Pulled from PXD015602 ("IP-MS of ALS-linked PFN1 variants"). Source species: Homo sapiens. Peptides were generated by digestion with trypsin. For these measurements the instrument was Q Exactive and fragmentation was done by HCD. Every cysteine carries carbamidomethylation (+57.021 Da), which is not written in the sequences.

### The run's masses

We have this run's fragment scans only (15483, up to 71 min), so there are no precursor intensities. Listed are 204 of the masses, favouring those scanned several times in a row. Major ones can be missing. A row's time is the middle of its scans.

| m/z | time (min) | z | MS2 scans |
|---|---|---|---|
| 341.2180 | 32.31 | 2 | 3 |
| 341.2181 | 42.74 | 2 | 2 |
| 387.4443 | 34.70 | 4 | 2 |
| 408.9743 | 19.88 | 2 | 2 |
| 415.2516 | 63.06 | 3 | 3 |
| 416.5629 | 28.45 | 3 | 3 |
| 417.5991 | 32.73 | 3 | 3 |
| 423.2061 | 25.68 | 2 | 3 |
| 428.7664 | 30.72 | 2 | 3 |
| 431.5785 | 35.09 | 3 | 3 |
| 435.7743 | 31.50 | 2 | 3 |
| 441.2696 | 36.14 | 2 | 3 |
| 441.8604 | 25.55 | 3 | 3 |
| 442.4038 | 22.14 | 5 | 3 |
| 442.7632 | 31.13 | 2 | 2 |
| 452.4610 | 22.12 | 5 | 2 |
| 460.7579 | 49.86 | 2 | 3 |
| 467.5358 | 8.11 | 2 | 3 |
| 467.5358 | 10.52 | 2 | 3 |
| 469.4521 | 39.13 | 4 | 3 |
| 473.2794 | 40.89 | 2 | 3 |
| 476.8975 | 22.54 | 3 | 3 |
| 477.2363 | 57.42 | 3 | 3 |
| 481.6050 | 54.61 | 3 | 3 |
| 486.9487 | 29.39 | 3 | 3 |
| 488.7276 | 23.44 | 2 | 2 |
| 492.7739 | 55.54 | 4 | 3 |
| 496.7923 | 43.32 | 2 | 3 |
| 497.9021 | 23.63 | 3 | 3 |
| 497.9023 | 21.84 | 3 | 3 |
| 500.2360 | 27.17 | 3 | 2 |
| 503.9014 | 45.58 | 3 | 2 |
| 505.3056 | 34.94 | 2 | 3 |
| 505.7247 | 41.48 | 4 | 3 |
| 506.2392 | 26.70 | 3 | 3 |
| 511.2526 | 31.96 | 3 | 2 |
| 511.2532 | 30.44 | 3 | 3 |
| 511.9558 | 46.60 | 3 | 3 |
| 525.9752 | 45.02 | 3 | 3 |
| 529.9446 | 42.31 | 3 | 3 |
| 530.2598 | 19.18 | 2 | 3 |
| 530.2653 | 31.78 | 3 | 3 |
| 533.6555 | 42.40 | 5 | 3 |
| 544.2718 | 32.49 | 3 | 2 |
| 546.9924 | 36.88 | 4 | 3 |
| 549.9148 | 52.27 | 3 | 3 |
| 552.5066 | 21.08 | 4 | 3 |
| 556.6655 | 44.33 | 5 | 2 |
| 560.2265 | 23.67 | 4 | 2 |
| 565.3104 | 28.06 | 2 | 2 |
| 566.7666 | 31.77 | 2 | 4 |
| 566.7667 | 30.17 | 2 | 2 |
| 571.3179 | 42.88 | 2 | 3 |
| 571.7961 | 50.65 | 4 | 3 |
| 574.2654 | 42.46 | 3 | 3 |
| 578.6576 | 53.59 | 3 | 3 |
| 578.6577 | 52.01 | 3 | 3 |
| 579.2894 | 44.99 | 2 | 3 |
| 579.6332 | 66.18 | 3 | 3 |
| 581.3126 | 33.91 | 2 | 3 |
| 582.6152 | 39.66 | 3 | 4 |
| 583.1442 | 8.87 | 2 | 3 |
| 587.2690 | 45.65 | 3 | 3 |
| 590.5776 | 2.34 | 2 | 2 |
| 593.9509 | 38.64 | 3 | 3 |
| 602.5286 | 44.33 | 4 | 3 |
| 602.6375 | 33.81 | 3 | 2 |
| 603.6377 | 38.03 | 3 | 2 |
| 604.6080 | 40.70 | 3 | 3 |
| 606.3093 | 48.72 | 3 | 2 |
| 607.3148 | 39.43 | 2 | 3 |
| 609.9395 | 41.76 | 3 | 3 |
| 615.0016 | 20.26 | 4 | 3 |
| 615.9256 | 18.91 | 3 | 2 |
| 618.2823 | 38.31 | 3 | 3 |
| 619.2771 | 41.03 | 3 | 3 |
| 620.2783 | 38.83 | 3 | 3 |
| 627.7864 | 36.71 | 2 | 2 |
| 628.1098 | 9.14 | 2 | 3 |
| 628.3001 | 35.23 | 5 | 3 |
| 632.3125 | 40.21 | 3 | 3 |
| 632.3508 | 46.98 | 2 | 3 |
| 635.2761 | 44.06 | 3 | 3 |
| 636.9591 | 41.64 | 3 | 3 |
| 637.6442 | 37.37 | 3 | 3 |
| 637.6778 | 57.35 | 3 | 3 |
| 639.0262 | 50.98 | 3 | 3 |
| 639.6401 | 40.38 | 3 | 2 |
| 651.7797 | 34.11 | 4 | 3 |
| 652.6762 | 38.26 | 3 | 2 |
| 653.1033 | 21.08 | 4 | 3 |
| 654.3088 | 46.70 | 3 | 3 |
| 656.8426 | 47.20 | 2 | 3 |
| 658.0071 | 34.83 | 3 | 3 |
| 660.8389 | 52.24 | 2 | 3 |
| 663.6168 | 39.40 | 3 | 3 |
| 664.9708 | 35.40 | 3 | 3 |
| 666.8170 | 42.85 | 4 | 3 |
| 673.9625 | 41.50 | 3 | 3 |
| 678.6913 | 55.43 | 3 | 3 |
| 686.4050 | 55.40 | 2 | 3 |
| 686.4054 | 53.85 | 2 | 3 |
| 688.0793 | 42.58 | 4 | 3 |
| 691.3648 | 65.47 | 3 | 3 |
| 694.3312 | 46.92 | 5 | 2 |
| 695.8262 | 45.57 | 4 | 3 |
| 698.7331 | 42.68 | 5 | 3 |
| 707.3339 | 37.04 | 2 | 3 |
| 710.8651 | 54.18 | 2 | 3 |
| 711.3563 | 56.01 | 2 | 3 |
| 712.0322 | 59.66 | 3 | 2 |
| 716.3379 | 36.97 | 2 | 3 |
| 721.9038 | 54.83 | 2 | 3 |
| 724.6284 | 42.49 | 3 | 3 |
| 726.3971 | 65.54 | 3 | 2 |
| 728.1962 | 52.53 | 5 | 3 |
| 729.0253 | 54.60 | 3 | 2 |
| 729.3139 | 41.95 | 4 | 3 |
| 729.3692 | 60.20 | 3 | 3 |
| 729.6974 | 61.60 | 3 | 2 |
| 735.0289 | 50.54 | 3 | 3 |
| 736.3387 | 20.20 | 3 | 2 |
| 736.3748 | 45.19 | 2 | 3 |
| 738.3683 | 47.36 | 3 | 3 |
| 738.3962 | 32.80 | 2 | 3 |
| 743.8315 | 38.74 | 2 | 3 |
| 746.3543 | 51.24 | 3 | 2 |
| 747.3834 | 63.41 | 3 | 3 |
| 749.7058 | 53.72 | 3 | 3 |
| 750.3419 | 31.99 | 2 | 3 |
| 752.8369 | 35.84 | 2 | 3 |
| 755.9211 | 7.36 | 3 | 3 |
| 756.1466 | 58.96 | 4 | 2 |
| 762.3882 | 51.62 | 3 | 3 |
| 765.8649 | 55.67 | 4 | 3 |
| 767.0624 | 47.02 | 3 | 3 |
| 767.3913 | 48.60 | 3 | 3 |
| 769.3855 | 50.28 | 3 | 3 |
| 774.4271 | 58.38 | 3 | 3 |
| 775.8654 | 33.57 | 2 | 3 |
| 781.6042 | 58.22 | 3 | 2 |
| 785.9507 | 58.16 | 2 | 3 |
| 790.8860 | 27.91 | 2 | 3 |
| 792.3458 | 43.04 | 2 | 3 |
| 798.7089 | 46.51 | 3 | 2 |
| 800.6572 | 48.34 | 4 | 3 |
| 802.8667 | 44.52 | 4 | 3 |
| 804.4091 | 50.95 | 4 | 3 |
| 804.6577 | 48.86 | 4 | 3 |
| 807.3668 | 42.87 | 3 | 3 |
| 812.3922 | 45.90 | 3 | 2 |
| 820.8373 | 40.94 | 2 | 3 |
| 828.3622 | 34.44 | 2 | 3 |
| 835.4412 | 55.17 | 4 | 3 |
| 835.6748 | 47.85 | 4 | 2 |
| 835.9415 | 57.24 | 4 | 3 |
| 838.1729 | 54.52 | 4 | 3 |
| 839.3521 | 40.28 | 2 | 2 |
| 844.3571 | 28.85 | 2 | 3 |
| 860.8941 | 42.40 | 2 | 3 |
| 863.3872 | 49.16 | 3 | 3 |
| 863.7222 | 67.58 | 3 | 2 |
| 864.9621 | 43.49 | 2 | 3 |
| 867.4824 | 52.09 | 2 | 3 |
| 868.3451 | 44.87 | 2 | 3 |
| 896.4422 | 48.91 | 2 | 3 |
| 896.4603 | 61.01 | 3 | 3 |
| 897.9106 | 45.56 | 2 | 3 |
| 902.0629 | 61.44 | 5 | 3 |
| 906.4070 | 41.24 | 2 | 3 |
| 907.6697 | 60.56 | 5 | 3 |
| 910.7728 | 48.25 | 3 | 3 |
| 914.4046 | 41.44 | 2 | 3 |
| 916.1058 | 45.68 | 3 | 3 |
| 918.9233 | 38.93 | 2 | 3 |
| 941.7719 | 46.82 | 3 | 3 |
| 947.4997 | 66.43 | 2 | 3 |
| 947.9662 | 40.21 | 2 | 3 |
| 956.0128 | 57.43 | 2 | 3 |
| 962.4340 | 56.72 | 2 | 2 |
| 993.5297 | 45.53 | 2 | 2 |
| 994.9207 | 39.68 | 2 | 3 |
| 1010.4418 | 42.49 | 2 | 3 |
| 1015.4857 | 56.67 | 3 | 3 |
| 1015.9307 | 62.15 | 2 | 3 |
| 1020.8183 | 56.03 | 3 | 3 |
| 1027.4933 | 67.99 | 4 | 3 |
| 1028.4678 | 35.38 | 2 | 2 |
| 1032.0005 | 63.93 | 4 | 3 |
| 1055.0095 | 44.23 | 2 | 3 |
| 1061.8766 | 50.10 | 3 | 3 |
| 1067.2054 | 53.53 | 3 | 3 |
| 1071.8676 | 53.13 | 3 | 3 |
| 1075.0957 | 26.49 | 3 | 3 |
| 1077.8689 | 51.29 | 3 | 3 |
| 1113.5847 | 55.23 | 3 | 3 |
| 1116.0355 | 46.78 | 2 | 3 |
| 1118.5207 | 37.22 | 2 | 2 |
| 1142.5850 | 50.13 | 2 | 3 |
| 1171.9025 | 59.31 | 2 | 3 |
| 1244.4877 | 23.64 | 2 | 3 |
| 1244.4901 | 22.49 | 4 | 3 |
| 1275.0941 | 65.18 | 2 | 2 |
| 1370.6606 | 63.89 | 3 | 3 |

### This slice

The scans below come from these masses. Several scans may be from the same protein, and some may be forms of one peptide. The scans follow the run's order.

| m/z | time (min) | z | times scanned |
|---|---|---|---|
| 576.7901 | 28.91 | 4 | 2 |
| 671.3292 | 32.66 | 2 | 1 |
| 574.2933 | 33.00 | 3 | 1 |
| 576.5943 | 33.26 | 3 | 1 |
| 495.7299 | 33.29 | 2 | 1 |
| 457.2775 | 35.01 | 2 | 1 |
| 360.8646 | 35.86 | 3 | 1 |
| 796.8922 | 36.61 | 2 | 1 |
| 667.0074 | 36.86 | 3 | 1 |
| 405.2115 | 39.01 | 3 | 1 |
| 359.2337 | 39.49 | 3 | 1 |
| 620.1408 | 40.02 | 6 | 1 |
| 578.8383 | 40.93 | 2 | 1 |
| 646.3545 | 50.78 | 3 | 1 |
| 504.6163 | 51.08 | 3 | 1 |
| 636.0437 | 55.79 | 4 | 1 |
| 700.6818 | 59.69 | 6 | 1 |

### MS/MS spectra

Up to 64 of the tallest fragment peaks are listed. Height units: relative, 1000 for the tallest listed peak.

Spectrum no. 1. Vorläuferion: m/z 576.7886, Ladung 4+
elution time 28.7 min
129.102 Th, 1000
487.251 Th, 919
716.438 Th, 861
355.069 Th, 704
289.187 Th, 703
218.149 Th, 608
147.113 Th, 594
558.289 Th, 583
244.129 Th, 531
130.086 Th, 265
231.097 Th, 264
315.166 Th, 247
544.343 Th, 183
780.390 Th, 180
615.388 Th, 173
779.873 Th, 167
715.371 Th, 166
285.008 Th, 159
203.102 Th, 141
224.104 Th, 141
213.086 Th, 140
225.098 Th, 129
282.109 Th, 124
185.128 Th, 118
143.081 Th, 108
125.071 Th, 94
Fragment annotation:
* 147.11 = y1
* 218.15 = y2
* 289.19 = y3
* 544.34 = y6
* 615.39 = y7
* 716.44 = y8
* 715.37 = y15^2
* 244.13 = b2
* 487.25 = b5
* 558.29 = b6
* 129.10 = y1-H2O
* 130.09 = y1-NH3
* 143.08 = int AA
* 185.13 = int AI
* 203.10 = int TE-CO
* 213.09 = int TE-H2O
* 225.10 = int SH
* 231.10 = int TE
* 315.17 = int SGVA
Candidates, best first: {"KDSGVASTEDSSSSHITAAAIAAK": "fairly confident, 90%"}
Source protein: Gephyrin (GPHN, Q9NQX3)

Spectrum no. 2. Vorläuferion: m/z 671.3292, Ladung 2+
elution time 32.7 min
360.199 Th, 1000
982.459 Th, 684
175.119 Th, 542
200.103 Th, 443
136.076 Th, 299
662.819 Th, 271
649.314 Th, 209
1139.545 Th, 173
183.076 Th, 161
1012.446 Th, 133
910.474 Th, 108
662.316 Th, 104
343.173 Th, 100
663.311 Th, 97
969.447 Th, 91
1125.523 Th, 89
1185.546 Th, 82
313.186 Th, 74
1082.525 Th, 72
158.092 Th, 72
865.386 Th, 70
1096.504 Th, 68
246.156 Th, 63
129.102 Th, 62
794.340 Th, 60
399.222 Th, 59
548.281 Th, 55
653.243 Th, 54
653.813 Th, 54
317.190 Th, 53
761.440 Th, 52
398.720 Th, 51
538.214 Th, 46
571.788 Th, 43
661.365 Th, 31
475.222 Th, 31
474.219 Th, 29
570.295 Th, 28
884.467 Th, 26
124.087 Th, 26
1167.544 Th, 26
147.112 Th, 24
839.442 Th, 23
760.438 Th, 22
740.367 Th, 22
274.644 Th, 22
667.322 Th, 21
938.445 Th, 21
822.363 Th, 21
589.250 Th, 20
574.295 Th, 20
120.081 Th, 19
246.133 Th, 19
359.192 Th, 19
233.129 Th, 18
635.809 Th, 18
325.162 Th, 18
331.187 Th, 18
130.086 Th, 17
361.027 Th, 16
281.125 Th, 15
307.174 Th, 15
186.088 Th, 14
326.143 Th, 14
Fragment annotation: no ion series assigned
Candidates, best first: unassigned

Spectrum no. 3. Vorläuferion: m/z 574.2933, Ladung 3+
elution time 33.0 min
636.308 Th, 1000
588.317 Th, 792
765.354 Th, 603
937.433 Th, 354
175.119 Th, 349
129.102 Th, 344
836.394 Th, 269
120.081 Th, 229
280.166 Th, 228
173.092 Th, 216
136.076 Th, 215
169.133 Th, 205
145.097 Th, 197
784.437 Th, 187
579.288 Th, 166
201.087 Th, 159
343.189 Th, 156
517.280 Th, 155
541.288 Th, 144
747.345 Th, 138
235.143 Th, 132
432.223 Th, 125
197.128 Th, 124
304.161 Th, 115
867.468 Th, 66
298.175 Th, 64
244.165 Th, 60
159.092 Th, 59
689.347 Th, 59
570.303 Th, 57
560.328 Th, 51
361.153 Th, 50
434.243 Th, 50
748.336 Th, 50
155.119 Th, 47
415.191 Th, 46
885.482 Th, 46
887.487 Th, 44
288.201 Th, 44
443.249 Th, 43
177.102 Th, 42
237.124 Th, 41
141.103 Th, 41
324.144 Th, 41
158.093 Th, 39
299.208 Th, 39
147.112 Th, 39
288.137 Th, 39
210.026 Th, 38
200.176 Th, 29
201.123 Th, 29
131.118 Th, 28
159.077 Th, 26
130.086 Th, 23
Fragment annotation:
* 175.12 = y1
* 304.16 = y2
* 432.22 = y3
* 579.29 = y4
* 636.31 = y5
* 765.35 = y6
* 836.39 = y7
* 937.43 = y8
* 747.35 = y14^2
* 299.21 = b3
* 517.28 = b5
* 588.32 = b6
* 343.19 = b7^2
* 784.44 = b8
* 885.48 = b9
* 443.25 = b9^2
* 158.09 = y1-NH3
* 415.19 = y3-NH3
* 748.34 = y6-NH3
* 141.10 = b3-H2O^2
* 570.30 = b6-H2O
* 867.47 = b9-H2O
* 434.24 = b9-H2O^2
* 200.18 = a2
* 145.10 = int TA-CO
* 159.08 = int AS
* 169.13 = int PV-CO
* 173.09 = int TA
* 197.13 = int PV
* 201.09 = int AE
* 201.12 = int VT
* 280.17 = int PVT-H2O
* 298.18 = int PVT
* 361.15 = int ASMA
* 120.08 = immonium F
Candidates, best first: {"KVASMAPVTAEGFQER": "confident, 99%"}
Source protein: Cytoplasmic 60S subunit biogenesis factor ZNF622 (ZNF622, Q969S3)

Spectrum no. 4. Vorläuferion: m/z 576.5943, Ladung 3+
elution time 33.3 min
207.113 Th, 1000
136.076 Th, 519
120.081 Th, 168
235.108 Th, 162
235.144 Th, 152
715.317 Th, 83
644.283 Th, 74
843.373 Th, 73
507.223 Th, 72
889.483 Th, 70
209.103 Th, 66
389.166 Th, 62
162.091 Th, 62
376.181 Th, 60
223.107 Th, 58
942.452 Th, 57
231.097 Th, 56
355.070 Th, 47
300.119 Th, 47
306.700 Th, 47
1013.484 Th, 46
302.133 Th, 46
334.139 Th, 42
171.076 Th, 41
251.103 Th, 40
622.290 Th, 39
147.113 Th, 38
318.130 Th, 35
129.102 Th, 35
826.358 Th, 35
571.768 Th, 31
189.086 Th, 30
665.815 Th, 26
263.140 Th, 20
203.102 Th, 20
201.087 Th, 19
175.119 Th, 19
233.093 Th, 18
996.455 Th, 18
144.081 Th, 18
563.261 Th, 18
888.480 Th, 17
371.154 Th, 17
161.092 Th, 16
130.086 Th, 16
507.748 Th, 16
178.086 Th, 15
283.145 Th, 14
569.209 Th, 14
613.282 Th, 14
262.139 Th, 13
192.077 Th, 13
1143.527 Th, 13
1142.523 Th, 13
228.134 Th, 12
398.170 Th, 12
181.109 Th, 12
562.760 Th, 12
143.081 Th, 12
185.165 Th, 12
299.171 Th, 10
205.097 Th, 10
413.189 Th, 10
Fragment annotation:
* 147.11 = y1
* 262.14 = y2
* 376.18 = y3
* 507.22 = y4
* 644.28 = y5
* 715.32 = y6
* 843.37 = y7
* 942.45 = y8
* 1013.48 = y9
* 1142.52 = y10
* 571.77 = y10^2
* 622.29 = y11^2
* 235.11 = b2
* 398.17 = b3
* 129.10 = y1-H2O
* 130.09 = y1-NH3
* 826.36 = y7-NH3
* 413.19 = y7-H2O^2
* 996.46 = y9-NH3
* 562.76 = y10-H2O^2
* 613.28 = y11-H2O^2
* 207.11 = a2
* 161.09 = int ST-CO
* 171.08 = int ST-H2O
* 181.11 = int AH-CO
* 189.09 = int ST
* 201.09 = int EA
* 203.10 = int TE-CO
* 209.10 = int AH
* 223.11 = int YS-CO
* 228.13 = int VQ
* 231.10 = int TE
* 233.09 = int YS-H2O
* 251.10 = int YS
* 299.17 = int AVQ
* 300.12 = int STE-H2O
* 302.13 = int TEA
* 318.13 = int STE
* 389.17 = int STEA
* 120.08 = immonium F
* 136.08 = immonium Y
* 1143.53 = y10 M+1
Candidates, best first: {"SFYSTEAVQAHMNDK": "confident, 99%"}
Source protein: Cytoplasmic 60S subunit biogenesis factor ZNF622 (ZNF622, Q969S3)

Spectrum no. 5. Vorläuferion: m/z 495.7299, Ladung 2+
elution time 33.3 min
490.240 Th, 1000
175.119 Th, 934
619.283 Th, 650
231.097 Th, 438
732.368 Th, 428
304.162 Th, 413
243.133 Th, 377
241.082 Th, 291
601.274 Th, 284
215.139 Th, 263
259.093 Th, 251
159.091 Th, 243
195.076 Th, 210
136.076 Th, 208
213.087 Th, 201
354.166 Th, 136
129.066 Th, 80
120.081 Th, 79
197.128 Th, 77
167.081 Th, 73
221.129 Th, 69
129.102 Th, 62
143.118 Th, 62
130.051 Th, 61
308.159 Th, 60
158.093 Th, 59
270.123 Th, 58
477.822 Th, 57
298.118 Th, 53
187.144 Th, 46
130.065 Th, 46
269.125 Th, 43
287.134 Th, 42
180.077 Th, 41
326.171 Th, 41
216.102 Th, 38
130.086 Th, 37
Fragment annotation:
* 175.12 = y1
* 304.16 = y2
* 490.24 = y3
* 619.28 = y4
* 243.13 = b2
* 158.09 = y1-NH3
* 287.13 = y2-NH3
* 601.27 = y4-H2O
* 354.17 = b3-H2O
* 215.14 = a2
* 231.10 = int EE-CO
* 241.08 = int EE-H2O
* 259.09 = int EE
* 159.09 = immonium W
Candidates, best first: {"EIEEWER": "confident, 99%"}
Source protein: Uncharacterized bromodomain-containing protein 10 (BRD10, Q5HYC2)

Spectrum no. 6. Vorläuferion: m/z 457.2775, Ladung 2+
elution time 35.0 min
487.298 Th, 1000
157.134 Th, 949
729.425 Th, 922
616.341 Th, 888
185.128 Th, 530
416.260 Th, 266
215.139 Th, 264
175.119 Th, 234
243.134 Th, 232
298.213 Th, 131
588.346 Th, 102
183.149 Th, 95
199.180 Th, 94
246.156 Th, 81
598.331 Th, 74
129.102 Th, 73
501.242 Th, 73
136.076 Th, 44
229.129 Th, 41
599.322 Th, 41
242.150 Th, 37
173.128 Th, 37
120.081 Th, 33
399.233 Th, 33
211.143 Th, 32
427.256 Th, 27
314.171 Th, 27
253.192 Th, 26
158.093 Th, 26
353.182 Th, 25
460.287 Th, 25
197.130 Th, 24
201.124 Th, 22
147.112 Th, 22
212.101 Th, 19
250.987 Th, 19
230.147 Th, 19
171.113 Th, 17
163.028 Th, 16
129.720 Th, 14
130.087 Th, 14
Fragment annotation:
* 175.12 = y1
* 246.16 = y2
* 416.26 = y4
* 487.30 = y5
* 616.34 = y6
* 729.43 = y7
* 185.13 = b2
* 298.21 = b3
* 427.26 = b4
* 158.09 = y1-NH3
* 229.13 = y2-NH3
* 399.23 = y4-NH3
* 598.33 = y6-H2O
* 157.13 = a2
* 171.11 = int GL
* 215.14 = int LE-CO
* 242.15 = int AGL
* 243.13 = int LE
* 314.17 = int LEA
Candidates, best first: {"ALLEAGLAR": "confident, 99%"}
Source protein: Phosphatidylglycerophosphatase and protein-tyrosine phosphatase 1 (PTPMT1, Q8WUK0)

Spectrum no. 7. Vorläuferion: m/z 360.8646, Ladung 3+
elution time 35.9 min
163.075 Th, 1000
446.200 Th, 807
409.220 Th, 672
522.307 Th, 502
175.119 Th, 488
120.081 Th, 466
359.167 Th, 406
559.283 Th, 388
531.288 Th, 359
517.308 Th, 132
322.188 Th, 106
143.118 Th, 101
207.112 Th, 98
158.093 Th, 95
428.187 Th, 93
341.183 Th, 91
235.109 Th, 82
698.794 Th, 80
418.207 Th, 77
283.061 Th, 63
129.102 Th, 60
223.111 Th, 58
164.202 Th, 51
Fragment annotation:
* 175.12 = y1
* 322.19 = y2
* 409.22 = y3
* 522.31 = y4
* 359.17 = b3
* 446.20 = b4
* 559.28 = b5
* 158.09 = y1-NH3
* 428.19 = b4-H2O
* 418.21 = a4
* 531.29 = a5
* 207.11 = int SF-CO
* 235.11 = int SF
* 120.08 = immonium F
Candidates, best first: {"RSDSLLSFR": "confident, 99%"}
Source protein: Cdc42 effector protein 1 (CDC42EP1, Q00587)

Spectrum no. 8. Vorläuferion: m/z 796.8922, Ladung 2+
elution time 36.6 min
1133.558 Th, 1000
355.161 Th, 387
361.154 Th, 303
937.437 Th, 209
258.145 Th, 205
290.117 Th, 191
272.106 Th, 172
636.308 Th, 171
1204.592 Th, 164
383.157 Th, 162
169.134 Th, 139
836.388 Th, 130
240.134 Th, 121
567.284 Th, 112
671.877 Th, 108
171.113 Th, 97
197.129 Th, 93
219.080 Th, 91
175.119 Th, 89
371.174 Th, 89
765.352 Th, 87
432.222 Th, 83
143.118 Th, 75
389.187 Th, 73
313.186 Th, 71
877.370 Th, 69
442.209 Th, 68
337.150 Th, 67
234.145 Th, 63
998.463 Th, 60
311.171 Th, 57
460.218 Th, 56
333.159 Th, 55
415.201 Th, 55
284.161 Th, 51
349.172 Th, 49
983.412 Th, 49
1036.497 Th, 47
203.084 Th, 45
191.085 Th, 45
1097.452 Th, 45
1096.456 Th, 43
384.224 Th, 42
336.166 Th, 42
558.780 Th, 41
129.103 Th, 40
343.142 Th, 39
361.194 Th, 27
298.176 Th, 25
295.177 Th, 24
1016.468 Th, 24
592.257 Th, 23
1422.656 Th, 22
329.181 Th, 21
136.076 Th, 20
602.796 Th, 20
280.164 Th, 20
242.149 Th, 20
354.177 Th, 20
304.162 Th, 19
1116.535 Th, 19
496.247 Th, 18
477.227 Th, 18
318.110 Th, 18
Compared with scan 3, this peptide measures about 128.09 Da lighter. Recurring here: that scan's y1, y2, y3, y5, y6, y7 and y8. Moved by the same mass: scan 3's b5 to 389.19 (b4 here), b6 to 460.22 (b5 here).
Fragment annotation:
* 175.12 = y1
* 304.16 = y2
* 432.22 = y3
* 636.31 = y5
* 765.35 = y6
* 836.39 = y7
* 937.44 = y8
* 1036.50 = y9
* 1133.56 = y10
* 567.28 = y10^2
* 1204.59 = y11
* 602.80 = y11^2
* 1422.66 = y13
* 171.11 = b2
* 258.15 = b3
* 389.19 = b4
* 460.22 = b5
* 1116.54 = y10-NH3
* 240.13 = b3-H2O
* 371.17 = b4-H2O
* 442.21 = b5-H2O
* 143.12 = a2
* 169.13 = int PV-CO
* 191.09 = int SM-CO
* 197.13 = int PV
* 203.08 = int MA
* 219.08 = int SM
* 272.11 = int ASM-H2O
* 280.16 = int PVT-H2O
* 290.12 = int ASM
* 298.18 = int PVT
* 361.15 = int ASMA
Candidates, best first: {"VASMAPVTAEGFQER": "confident, 99%"}
Source protein: Cytoplasmic 60S subunit biogenesis factor ZNF622 (ZNF622, Q969S3)

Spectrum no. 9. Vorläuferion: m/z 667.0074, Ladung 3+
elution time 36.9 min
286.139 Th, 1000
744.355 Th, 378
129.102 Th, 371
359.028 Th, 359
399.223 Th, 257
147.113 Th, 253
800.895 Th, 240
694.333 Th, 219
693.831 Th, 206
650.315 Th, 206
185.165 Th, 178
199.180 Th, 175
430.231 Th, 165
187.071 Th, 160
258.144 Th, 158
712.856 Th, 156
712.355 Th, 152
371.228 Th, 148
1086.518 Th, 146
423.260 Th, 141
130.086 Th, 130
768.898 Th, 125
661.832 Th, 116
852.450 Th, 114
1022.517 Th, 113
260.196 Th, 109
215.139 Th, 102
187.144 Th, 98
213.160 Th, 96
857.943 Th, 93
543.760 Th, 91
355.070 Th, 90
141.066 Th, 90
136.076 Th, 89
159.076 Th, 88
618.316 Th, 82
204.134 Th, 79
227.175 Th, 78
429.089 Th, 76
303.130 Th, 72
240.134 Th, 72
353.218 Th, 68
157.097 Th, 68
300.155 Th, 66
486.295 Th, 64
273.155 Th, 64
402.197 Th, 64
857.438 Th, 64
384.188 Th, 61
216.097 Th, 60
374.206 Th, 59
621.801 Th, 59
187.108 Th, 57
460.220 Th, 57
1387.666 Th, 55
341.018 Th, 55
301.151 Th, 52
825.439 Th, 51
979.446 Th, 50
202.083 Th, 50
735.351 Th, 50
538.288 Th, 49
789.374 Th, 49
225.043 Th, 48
Fragment annotation:
* 147.11 = y1
* 260.20 = y2
* 423.26 = y3
* 538.29 = y4
* 852.45 = y7
* 1086.52 = y9
* 543.76 = y9^2
* 621.80 = y11^2
* 650.32 = y12^2
* 693.83 = y13^2
* 744.36 = y14^2
* 800.90 = y15^2
* 857.44 = y16^2
* 187.07 = b2
* 286.14 = b3
* 399.22 = b4
* 129.10 = y1-H2O
* 130.09 = y1-NH3
* 1022.52 = y9-CH4SO
* 618.32 = y12-CH4SO^2
* 661.83 = y13-CH4SO^2
* 712.36 = y14-CH4SO^2
* 735.35 = y14-H2O^2
* 768.90 = y15-CH4SO^2
* 825.44 = y16-CH4SO^2
* 159.08 = a2
* 258.14 = a3
* 371.23 = a4
* 157.10 = int GV
* 185.17 = int VI-CO
* 187.11 = int VS
* 187.14 = int IT-CO
* 199.18 = int II-CO
* 202.08 = int SGG
* 213.16 = int VI
* 215.14 = int IT
* 227.18 = int II
* 301.15 = int SGGV
* 303.13 = int TSGG
* 136.08 = immonium Y
* 694.33 = y13^2 M+1
* 712.86 = y14-CH4SO^2 M+1
* 857.94 = y16^2 M+1
Candidates, best first: {"ADVIITSGGVSM(ox)GEKDYLK": "confident, 99%"}
Source protein: Gephyrin (GPHN, Q9NQX3)

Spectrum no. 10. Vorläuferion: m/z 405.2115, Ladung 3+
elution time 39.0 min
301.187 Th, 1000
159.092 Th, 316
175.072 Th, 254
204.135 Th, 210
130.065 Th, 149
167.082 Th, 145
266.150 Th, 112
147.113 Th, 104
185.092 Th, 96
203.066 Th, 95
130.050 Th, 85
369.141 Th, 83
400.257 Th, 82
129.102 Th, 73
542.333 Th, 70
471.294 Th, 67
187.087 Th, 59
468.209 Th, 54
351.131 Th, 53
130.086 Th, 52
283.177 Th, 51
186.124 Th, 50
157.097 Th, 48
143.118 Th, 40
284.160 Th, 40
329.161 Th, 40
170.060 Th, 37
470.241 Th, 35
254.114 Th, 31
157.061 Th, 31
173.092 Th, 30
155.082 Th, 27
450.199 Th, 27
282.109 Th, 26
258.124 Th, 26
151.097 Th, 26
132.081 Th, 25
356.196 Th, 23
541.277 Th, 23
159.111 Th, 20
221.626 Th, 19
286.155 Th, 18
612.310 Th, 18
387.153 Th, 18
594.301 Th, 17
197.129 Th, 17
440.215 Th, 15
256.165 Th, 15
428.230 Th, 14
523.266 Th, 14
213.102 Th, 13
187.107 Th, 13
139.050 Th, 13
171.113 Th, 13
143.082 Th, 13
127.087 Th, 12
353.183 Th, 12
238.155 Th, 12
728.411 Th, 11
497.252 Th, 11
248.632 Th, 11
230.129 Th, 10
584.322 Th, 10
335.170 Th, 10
Fragment annotation:
* 147.11 = y1
* 204.14 = y2
* 301.19 = y3
* 151.10 = y3^2
* 400.26 = y4
* 471.29 = y5
* 542.33 = y6
* 728.41 = y7
* 203.07 = b2
* 387.15 = b4
* 129.10 = y1-H2O
* 130.09 = y1-NH3
* 186.12 = y2-H2O
* 187.11 = y2-NH3
* 283.18 = y3-H2O
* 284.16 = y3-NH3
* 356.20 = y7-NH3^2
* 282.11 = b3-H2O
* 369.14 = b4-H2O
* 468.21 = b5-H2O
* 175.07 = a2
* 127.09 = int PG-CO
* 143.08 = int AA
* 143.12 = int AV-CO
* 155.08 = int PG
* 157.10 = int SP-CO
* 167.08 = int SP-H2O
* 171.11 = int AV
* 185.09 = int SP
* 197.13 = int VP
* 230.13 = int WA-CO
* 258.12 = int WA
* 286.16 = int VW
* 329.16 = int WAA
* 428.23 = int VWAA
* 470.24 = int PSVW
* 541.28 = int PSVWA
* 159.09 = immonium W
Candidates, best first: {"DSPSVWAAVPGK": "confident, 99%"}
Source protein: Profilin-1 (PFN1, P07737)

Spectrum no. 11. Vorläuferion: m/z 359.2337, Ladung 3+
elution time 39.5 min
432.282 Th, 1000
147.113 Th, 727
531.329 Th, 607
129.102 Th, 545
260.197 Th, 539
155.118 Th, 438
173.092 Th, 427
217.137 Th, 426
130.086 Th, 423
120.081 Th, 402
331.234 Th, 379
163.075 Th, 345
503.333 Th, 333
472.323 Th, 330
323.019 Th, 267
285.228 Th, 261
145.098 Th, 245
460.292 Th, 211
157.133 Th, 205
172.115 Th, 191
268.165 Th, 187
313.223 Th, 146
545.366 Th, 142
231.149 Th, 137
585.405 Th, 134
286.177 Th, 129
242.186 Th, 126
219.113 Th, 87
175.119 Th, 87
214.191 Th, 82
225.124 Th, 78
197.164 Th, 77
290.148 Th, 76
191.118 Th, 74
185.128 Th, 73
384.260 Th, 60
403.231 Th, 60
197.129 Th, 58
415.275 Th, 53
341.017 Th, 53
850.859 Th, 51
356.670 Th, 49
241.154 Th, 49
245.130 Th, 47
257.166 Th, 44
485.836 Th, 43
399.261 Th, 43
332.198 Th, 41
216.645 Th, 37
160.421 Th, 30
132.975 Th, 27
Fragment annotation:
* 147.11 = y1
* 260.20 = y2
* 331.23 = y3
* 432.28 = y4
* 216.65 = y4^2
* 545.37 = y5
* 242.19 = b2
* 313.22 = b3
* 460.29 = b4
* 531.33 = b5
* 129.10 = y1-H2O
* 130.09 = y1-NH3
* 257.17 = b5-H2O^2
* 214.19 = a2
* 285.23 = a3
* 503.33 = a5
* 145.10 = int TA-CO
* 157.13 = int IA-CO
* 173.09 = int TA
* 185.13 = int IA
* 191.12 = int AF-CO
* 219.11 = int AF
* 268.17 = int AIT-H2O
* 286.18 = int AIT
* 290.15 = int AFA
* 332.20 = int IAF
* 399.26 = int ITAI
* 403.23 = int IAFA
* 120.08 = immonium F
Candidates, best first: {"KIAFAITAIK": "confident, 99%"}
Source protein: Small ribosomal subunit protein uS13 (RPS18, P62269)

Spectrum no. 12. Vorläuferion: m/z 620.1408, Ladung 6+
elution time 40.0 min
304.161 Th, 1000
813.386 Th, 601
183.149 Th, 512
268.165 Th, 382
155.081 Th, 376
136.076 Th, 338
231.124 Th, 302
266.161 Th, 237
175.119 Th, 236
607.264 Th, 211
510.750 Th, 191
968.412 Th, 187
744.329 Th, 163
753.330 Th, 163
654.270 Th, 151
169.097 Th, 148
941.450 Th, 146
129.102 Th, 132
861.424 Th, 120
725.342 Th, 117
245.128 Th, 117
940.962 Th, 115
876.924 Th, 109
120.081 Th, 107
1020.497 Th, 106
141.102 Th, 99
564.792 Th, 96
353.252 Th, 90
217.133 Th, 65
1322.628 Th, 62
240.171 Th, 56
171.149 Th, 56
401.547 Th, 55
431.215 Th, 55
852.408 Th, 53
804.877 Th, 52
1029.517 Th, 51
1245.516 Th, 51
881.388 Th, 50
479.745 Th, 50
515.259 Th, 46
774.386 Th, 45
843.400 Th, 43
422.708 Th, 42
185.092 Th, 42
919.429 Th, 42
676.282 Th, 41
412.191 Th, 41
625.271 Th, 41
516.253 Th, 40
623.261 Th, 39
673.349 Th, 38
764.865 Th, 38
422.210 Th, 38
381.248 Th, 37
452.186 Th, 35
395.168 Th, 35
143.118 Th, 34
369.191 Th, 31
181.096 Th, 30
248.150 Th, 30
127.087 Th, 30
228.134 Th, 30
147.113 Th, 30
Fragment annotation:
* 175.12 = y1
* 304.16 = y2
* 607.26 = y5
* 744.33 = y6
* 881.39 = y7
* 968.41 = y8
* 1245.52 = y10
* 623.26 = y10^2
* 764.87 = y13^2
* 813.39 = y14^2
* 266.16 = b2
* 673.35 = b5
* 774.39 = b6
* 861.42 = b7
* 431.22 = b7^2
* 479.75 = b8^2
* 1029.52 = b9
* 515.26 = b9^2
* 564.79 = b10^2
* 876.92 = b16^2
* 940.96 = b17^2
* 804.88 = y14-NH3^2
* 248.15 = b2-H2O
* 843.40 = b7-H2O
* 422.21 = b7-H2O^2
* 422.71 = b7-NH3^2
* 941.45 = b8-NH3
* 127.09 = int PG-CO
* 141.10 = int PA-CO
* 155.08 = int PG
* 169.10 = int PA
* 185.09 = int SP
* 217.13 = int PF-CO
* 228.13 = int IN
* 245.13 = int PF
* 268.17 = int PAV
* 381.25 = int IPGL
* 395.17 = int AHGE
* 452.19 = int HGEQ
* 120.08 = immonium F
* 136.08 = immonium Y
Candidates, best first: {"KHPFYTSPAVVMAHGEQPIPGLINYSHHSTDER": "confident, 99%"}
Source protein: Isoform 2 of Gephyrin (GPHN, Q9NQX3-2)

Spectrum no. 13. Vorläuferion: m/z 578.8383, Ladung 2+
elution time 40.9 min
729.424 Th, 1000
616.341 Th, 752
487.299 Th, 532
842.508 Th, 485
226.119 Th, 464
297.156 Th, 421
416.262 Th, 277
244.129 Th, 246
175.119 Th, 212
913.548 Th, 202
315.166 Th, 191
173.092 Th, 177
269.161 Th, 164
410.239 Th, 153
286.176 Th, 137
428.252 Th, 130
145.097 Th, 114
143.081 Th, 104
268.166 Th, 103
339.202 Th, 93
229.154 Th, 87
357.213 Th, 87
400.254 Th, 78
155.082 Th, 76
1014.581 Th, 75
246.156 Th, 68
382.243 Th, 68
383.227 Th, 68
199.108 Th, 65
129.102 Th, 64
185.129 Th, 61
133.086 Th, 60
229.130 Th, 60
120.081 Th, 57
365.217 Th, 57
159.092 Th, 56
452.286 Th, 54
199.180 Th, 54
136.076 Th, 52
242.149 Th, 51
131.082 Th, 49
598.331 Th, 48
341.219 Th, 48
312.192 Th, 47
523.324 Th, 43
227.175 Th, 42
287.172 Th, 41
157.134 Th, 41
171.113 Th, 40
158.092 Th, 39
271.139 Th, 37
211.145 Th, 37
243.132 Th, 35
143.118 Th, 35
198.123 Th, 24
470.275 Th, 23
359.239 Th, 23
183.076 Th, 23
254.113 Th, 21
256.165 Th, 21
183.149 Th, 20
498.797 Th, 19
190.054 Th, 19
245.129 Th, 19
Relative to scan 6, this peptide measures about 243.12 Da heavier. The peaks in common include that scan's y1, y2, y4, y5, y6 and y7. Moved by the same mass: scan 6's b2 to 428.25 (b5 here).
Fragment annotation:
* 175.12 = y1
* 246.16 = y2
* 359.24 = y3
* 416.26 = y4
* 487.30 = y5
* 616.34 = y6
* 729.42 = y7
* 365.22 = y7^2
* 842.51 = y8
* 913.55 = y9
* 143.08 = b2
* 244.13 = b3
* 315.17 = b4
* 428.25 = b5
* 158.09 = y1-NH3
* 229.13 = y2-NH3
* 470.28 = y5-NH3
* 598.33 = y6-H2O
* 498.80 = y10-H2O^2
* 226.12 = b3-H2O
* 297.16 = b4-H2O
* 410.24 = b5-H2O
* 523.32 = b6-H2O
* 287.17 = a4
* 400.25 = a5
* 143.12 = int GL-CO
* 145.10 = int AT-CO
* 155.08 = int AT-H2O
* 157.13 = int AL-CO
* 171.11 = int GL
* 173.09 = int AT
* 185.13 = int AL
* 199.18 = int LL-CO
* 227.18 = int LL
* 242.15 = int AGL
* 243.13 = int LE
* 268.17 = int TAL-H2O
* 286.18 = int TAL
* 357.21 = int ATAL
Candidates, best first: {"AATALLEAGLAR": "confident, 99%"}
Source protein: Phosphatidylglycerophosphatase and protein-tyrosine phosphatase 1 (PTPMT1, Q8WUK0)

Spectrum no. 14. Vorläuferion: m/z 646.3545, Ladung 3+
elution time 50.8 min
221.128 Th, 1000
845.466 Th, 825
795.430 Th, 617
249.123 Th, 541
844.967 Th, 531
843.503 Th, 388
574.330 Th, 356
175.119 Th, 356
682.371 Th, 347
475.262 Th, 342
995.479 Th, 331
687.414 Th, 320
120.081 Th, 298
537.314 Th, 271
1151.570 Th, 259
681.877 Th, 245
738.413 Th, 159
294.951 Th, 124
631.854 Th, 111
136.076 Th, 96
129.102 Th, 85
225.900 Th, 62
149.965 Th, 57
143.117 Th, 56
Fragment annotation:
* 175.12 = y1
* 475.26 = y4
* 574.33 = y5
* 687.41 = y6
* 843.50 = y8
* 681.88 = y13^2
* 738.41 = y14^2
* 795.43 = y15^2
* 844.97 = y16^2
* 249.12 = b2
* 995.48 = b9
* 1151.57 = b11
* 221.13 = a2
* 120.08 = immonium F
* 845.47 = y16^2 M+1
Candidates, best first: {"TFVNITPAEVGVLVGKDR with a sodium ion in place of a proton (+21.982 Da); the site is not settled": "fairly confident, 90%"}
Source protein: Profilin-1 (PFN1, P07737)

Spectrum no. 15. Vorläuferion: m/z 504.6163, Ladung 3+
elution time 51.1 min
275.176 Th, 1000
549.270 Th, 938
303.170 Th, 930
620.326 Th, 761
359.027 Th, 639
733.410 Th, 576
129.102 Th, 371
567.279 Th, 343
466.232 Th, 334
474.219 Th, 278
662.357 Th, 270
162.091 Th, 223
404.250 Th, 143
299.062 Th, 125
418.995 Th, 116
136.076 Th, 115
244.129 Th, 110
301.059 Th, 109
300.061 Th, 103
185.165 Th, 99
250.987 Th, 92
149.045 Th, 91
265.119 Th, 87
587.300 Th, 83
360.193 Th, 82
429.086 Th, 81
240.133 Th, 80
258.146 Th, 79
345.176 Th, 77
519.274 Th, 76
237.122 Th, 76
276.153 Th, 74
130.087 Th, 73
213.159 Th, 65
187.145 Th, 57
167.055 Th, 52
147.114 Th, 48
Fragment annotation:
* 147.11 = y1
* 276.15 = y2
* 404.25 = y3
* 519.27 = y4
* 620.33 = y5
* 733.41 = y6
* 303.17 = b2
* 466.23 = b3
* 567.28 = b4
* 129.10 = y1-H2O
* 130.09 = y1-NH3
* 258.15 = y2-H2O
* 549.27 = b4-H2O
* 662.36 = b5-H2O
* 162.09 = a1
* 275.18 = a2
* 185.17 = int LV-CO
* 213.16 = int LV
* 237.12 = int YT-CO
* 244.13 = int DK
* 265.12 = int YT
* 345.18 = int TDK
* 474.22 = int TDKE
* 136.08 = immonium Y
Candidates, best first: {"(+26)-YLYTLVITDKEK": "fairly confident, 90%"}
Source protein: Large ribosomal subunit protein eL38 (RPL38, P63173)

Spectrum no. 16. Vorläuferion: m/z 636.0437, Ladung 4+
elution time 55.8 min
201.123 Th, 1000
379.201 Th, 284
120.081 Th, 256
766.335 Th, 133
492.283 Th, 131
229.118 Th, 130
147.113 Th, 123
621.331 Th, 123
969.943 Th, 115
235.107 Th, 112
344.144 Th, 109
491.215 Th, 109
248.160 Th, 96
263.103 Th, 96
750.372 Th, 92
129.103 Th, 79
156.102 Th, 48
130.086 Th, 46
Fragment annotation:
* 147.11 = y1
* 248.16 = y2
* 379.20 = y3
* 492.28 = y4
* 621.33 = y5
* 750.37 = y6
* 229.12 = b2
* 344.14 = b3
* 491.22 = b4
* 129.10 = y1-H2O
* 130.09 = y1-NH3
* 201.12 = a2
* 235.11 = int DF-CO
* 263.10 = int DF
* 120.08 = immonium F
Candidates, best first: {"DIDFLKEEEHDCFLEEIMTK": "confident, 99%"}
Source protein: Inosine-5'-monophosphate dehydrogenase 2 (IMPDH2, P12268)

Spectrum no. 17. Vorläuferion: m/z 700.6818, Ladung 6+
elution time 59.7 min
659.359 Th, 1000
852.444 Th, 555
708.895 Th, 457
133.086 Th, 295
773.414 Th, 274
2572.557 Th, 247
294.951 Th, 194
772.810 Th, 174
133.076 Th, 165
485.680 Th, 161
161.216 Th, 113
Fragment annotation:
* 659.36 = y12^2
* 708.90 = y13^2
* 773.41 = y14^2
* 852.44 = y16^2
Candidates, best first: {"EELDKYWSQQIEESTTVVTTQSAEVGAAETTLTELRR": "tentative, 60%"}
Source protein: Keratin, type I cytoskeletal 18 (KRT18, P05783) (or a close relative), if the peptide is right

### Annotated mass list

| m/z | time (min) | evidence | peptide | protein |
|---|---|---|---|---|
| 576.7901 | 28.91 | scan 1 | KDSGVASTEDSSSSHITAAAIAAK | GPHN |
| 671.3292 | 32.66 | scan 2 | unknown | - |
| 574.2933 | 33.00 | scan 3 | KVASMAPVTAEGFQER | ZNF622 |
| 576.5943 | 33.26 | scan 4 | SFYSTEAVQAHMNDK | ZNF622 |
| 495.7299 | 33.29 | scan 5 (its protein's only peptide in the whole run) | EIEEWER | BRD10 (rests on one peptide) |
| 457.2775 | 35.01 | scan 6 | ALLEAGLAR | PTPMT1 |
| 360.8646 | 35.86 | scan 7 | RSDSLLSFR | CDC42EP1 |
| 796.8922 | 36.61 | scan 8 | VASMAPVTAEGFQER | ZNF622 |
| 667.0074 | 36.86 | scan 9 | ADVIITSGGVSM(ox)GEKDYLK | GPHN |
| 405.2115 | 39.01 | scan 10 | DSPSVWAAVPGK | PFN1 |
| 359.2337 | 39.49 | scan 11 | KIAFAITAIK | RPS18 |
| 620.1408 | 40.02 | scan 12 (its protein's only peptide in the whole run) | KHPFYTSPAVVMAHGEQPIPGLINYSHHSTDER | GPHN (rests on one peptide) |
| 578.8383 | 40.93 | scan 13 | AATALLEAGLAR | PTPMT1 |
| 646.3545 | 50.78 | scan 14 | TFVNITPAEVGVLVGKDR with a sodium ion in place of a proton (+21.982 Da) (unlocalised) | PFN1 |
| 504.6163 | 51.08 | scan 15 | (+26)-YLYTLVITDKEK | RPL38 |
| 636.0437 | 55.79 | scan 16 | DIDFLKEEEHDCFLEEIMTK | IMPDH2 |
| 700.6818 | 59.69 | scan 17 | EELDKYWSQQIEESTTVVTTQSAEVGAAETTLTELRR (uncertain) | KRT18 (or a close relative), if the peptide is right |

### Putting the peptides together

- Scans 1 and 9: 2 peptides of Gephyrin (GPHN, Q9NQX3). These scans cover residues 220-243 and 565-583 of its 736 residues.
- Scans 3, 4 and 8: 3 peptides of Cytoplasmic 60S subunit biogenesis factor ZNF622 (ZNF622, Q969S3). These scans cover residues 35-50 and 314-328 of its 477 residues.
- Scans 6 and 13: 2 peptides of Phosphatidylglycerophosphatase and protein-tyrosine phosphatase 1 (PTPMT1, Q8WUK0). These scans cover residues 2-13 of its 201 residues.
- Scans 10 and 14: 2 peptides of Profilin-1 (PFN1, P07737). These scans cover residues 27-56 of its 140 residues.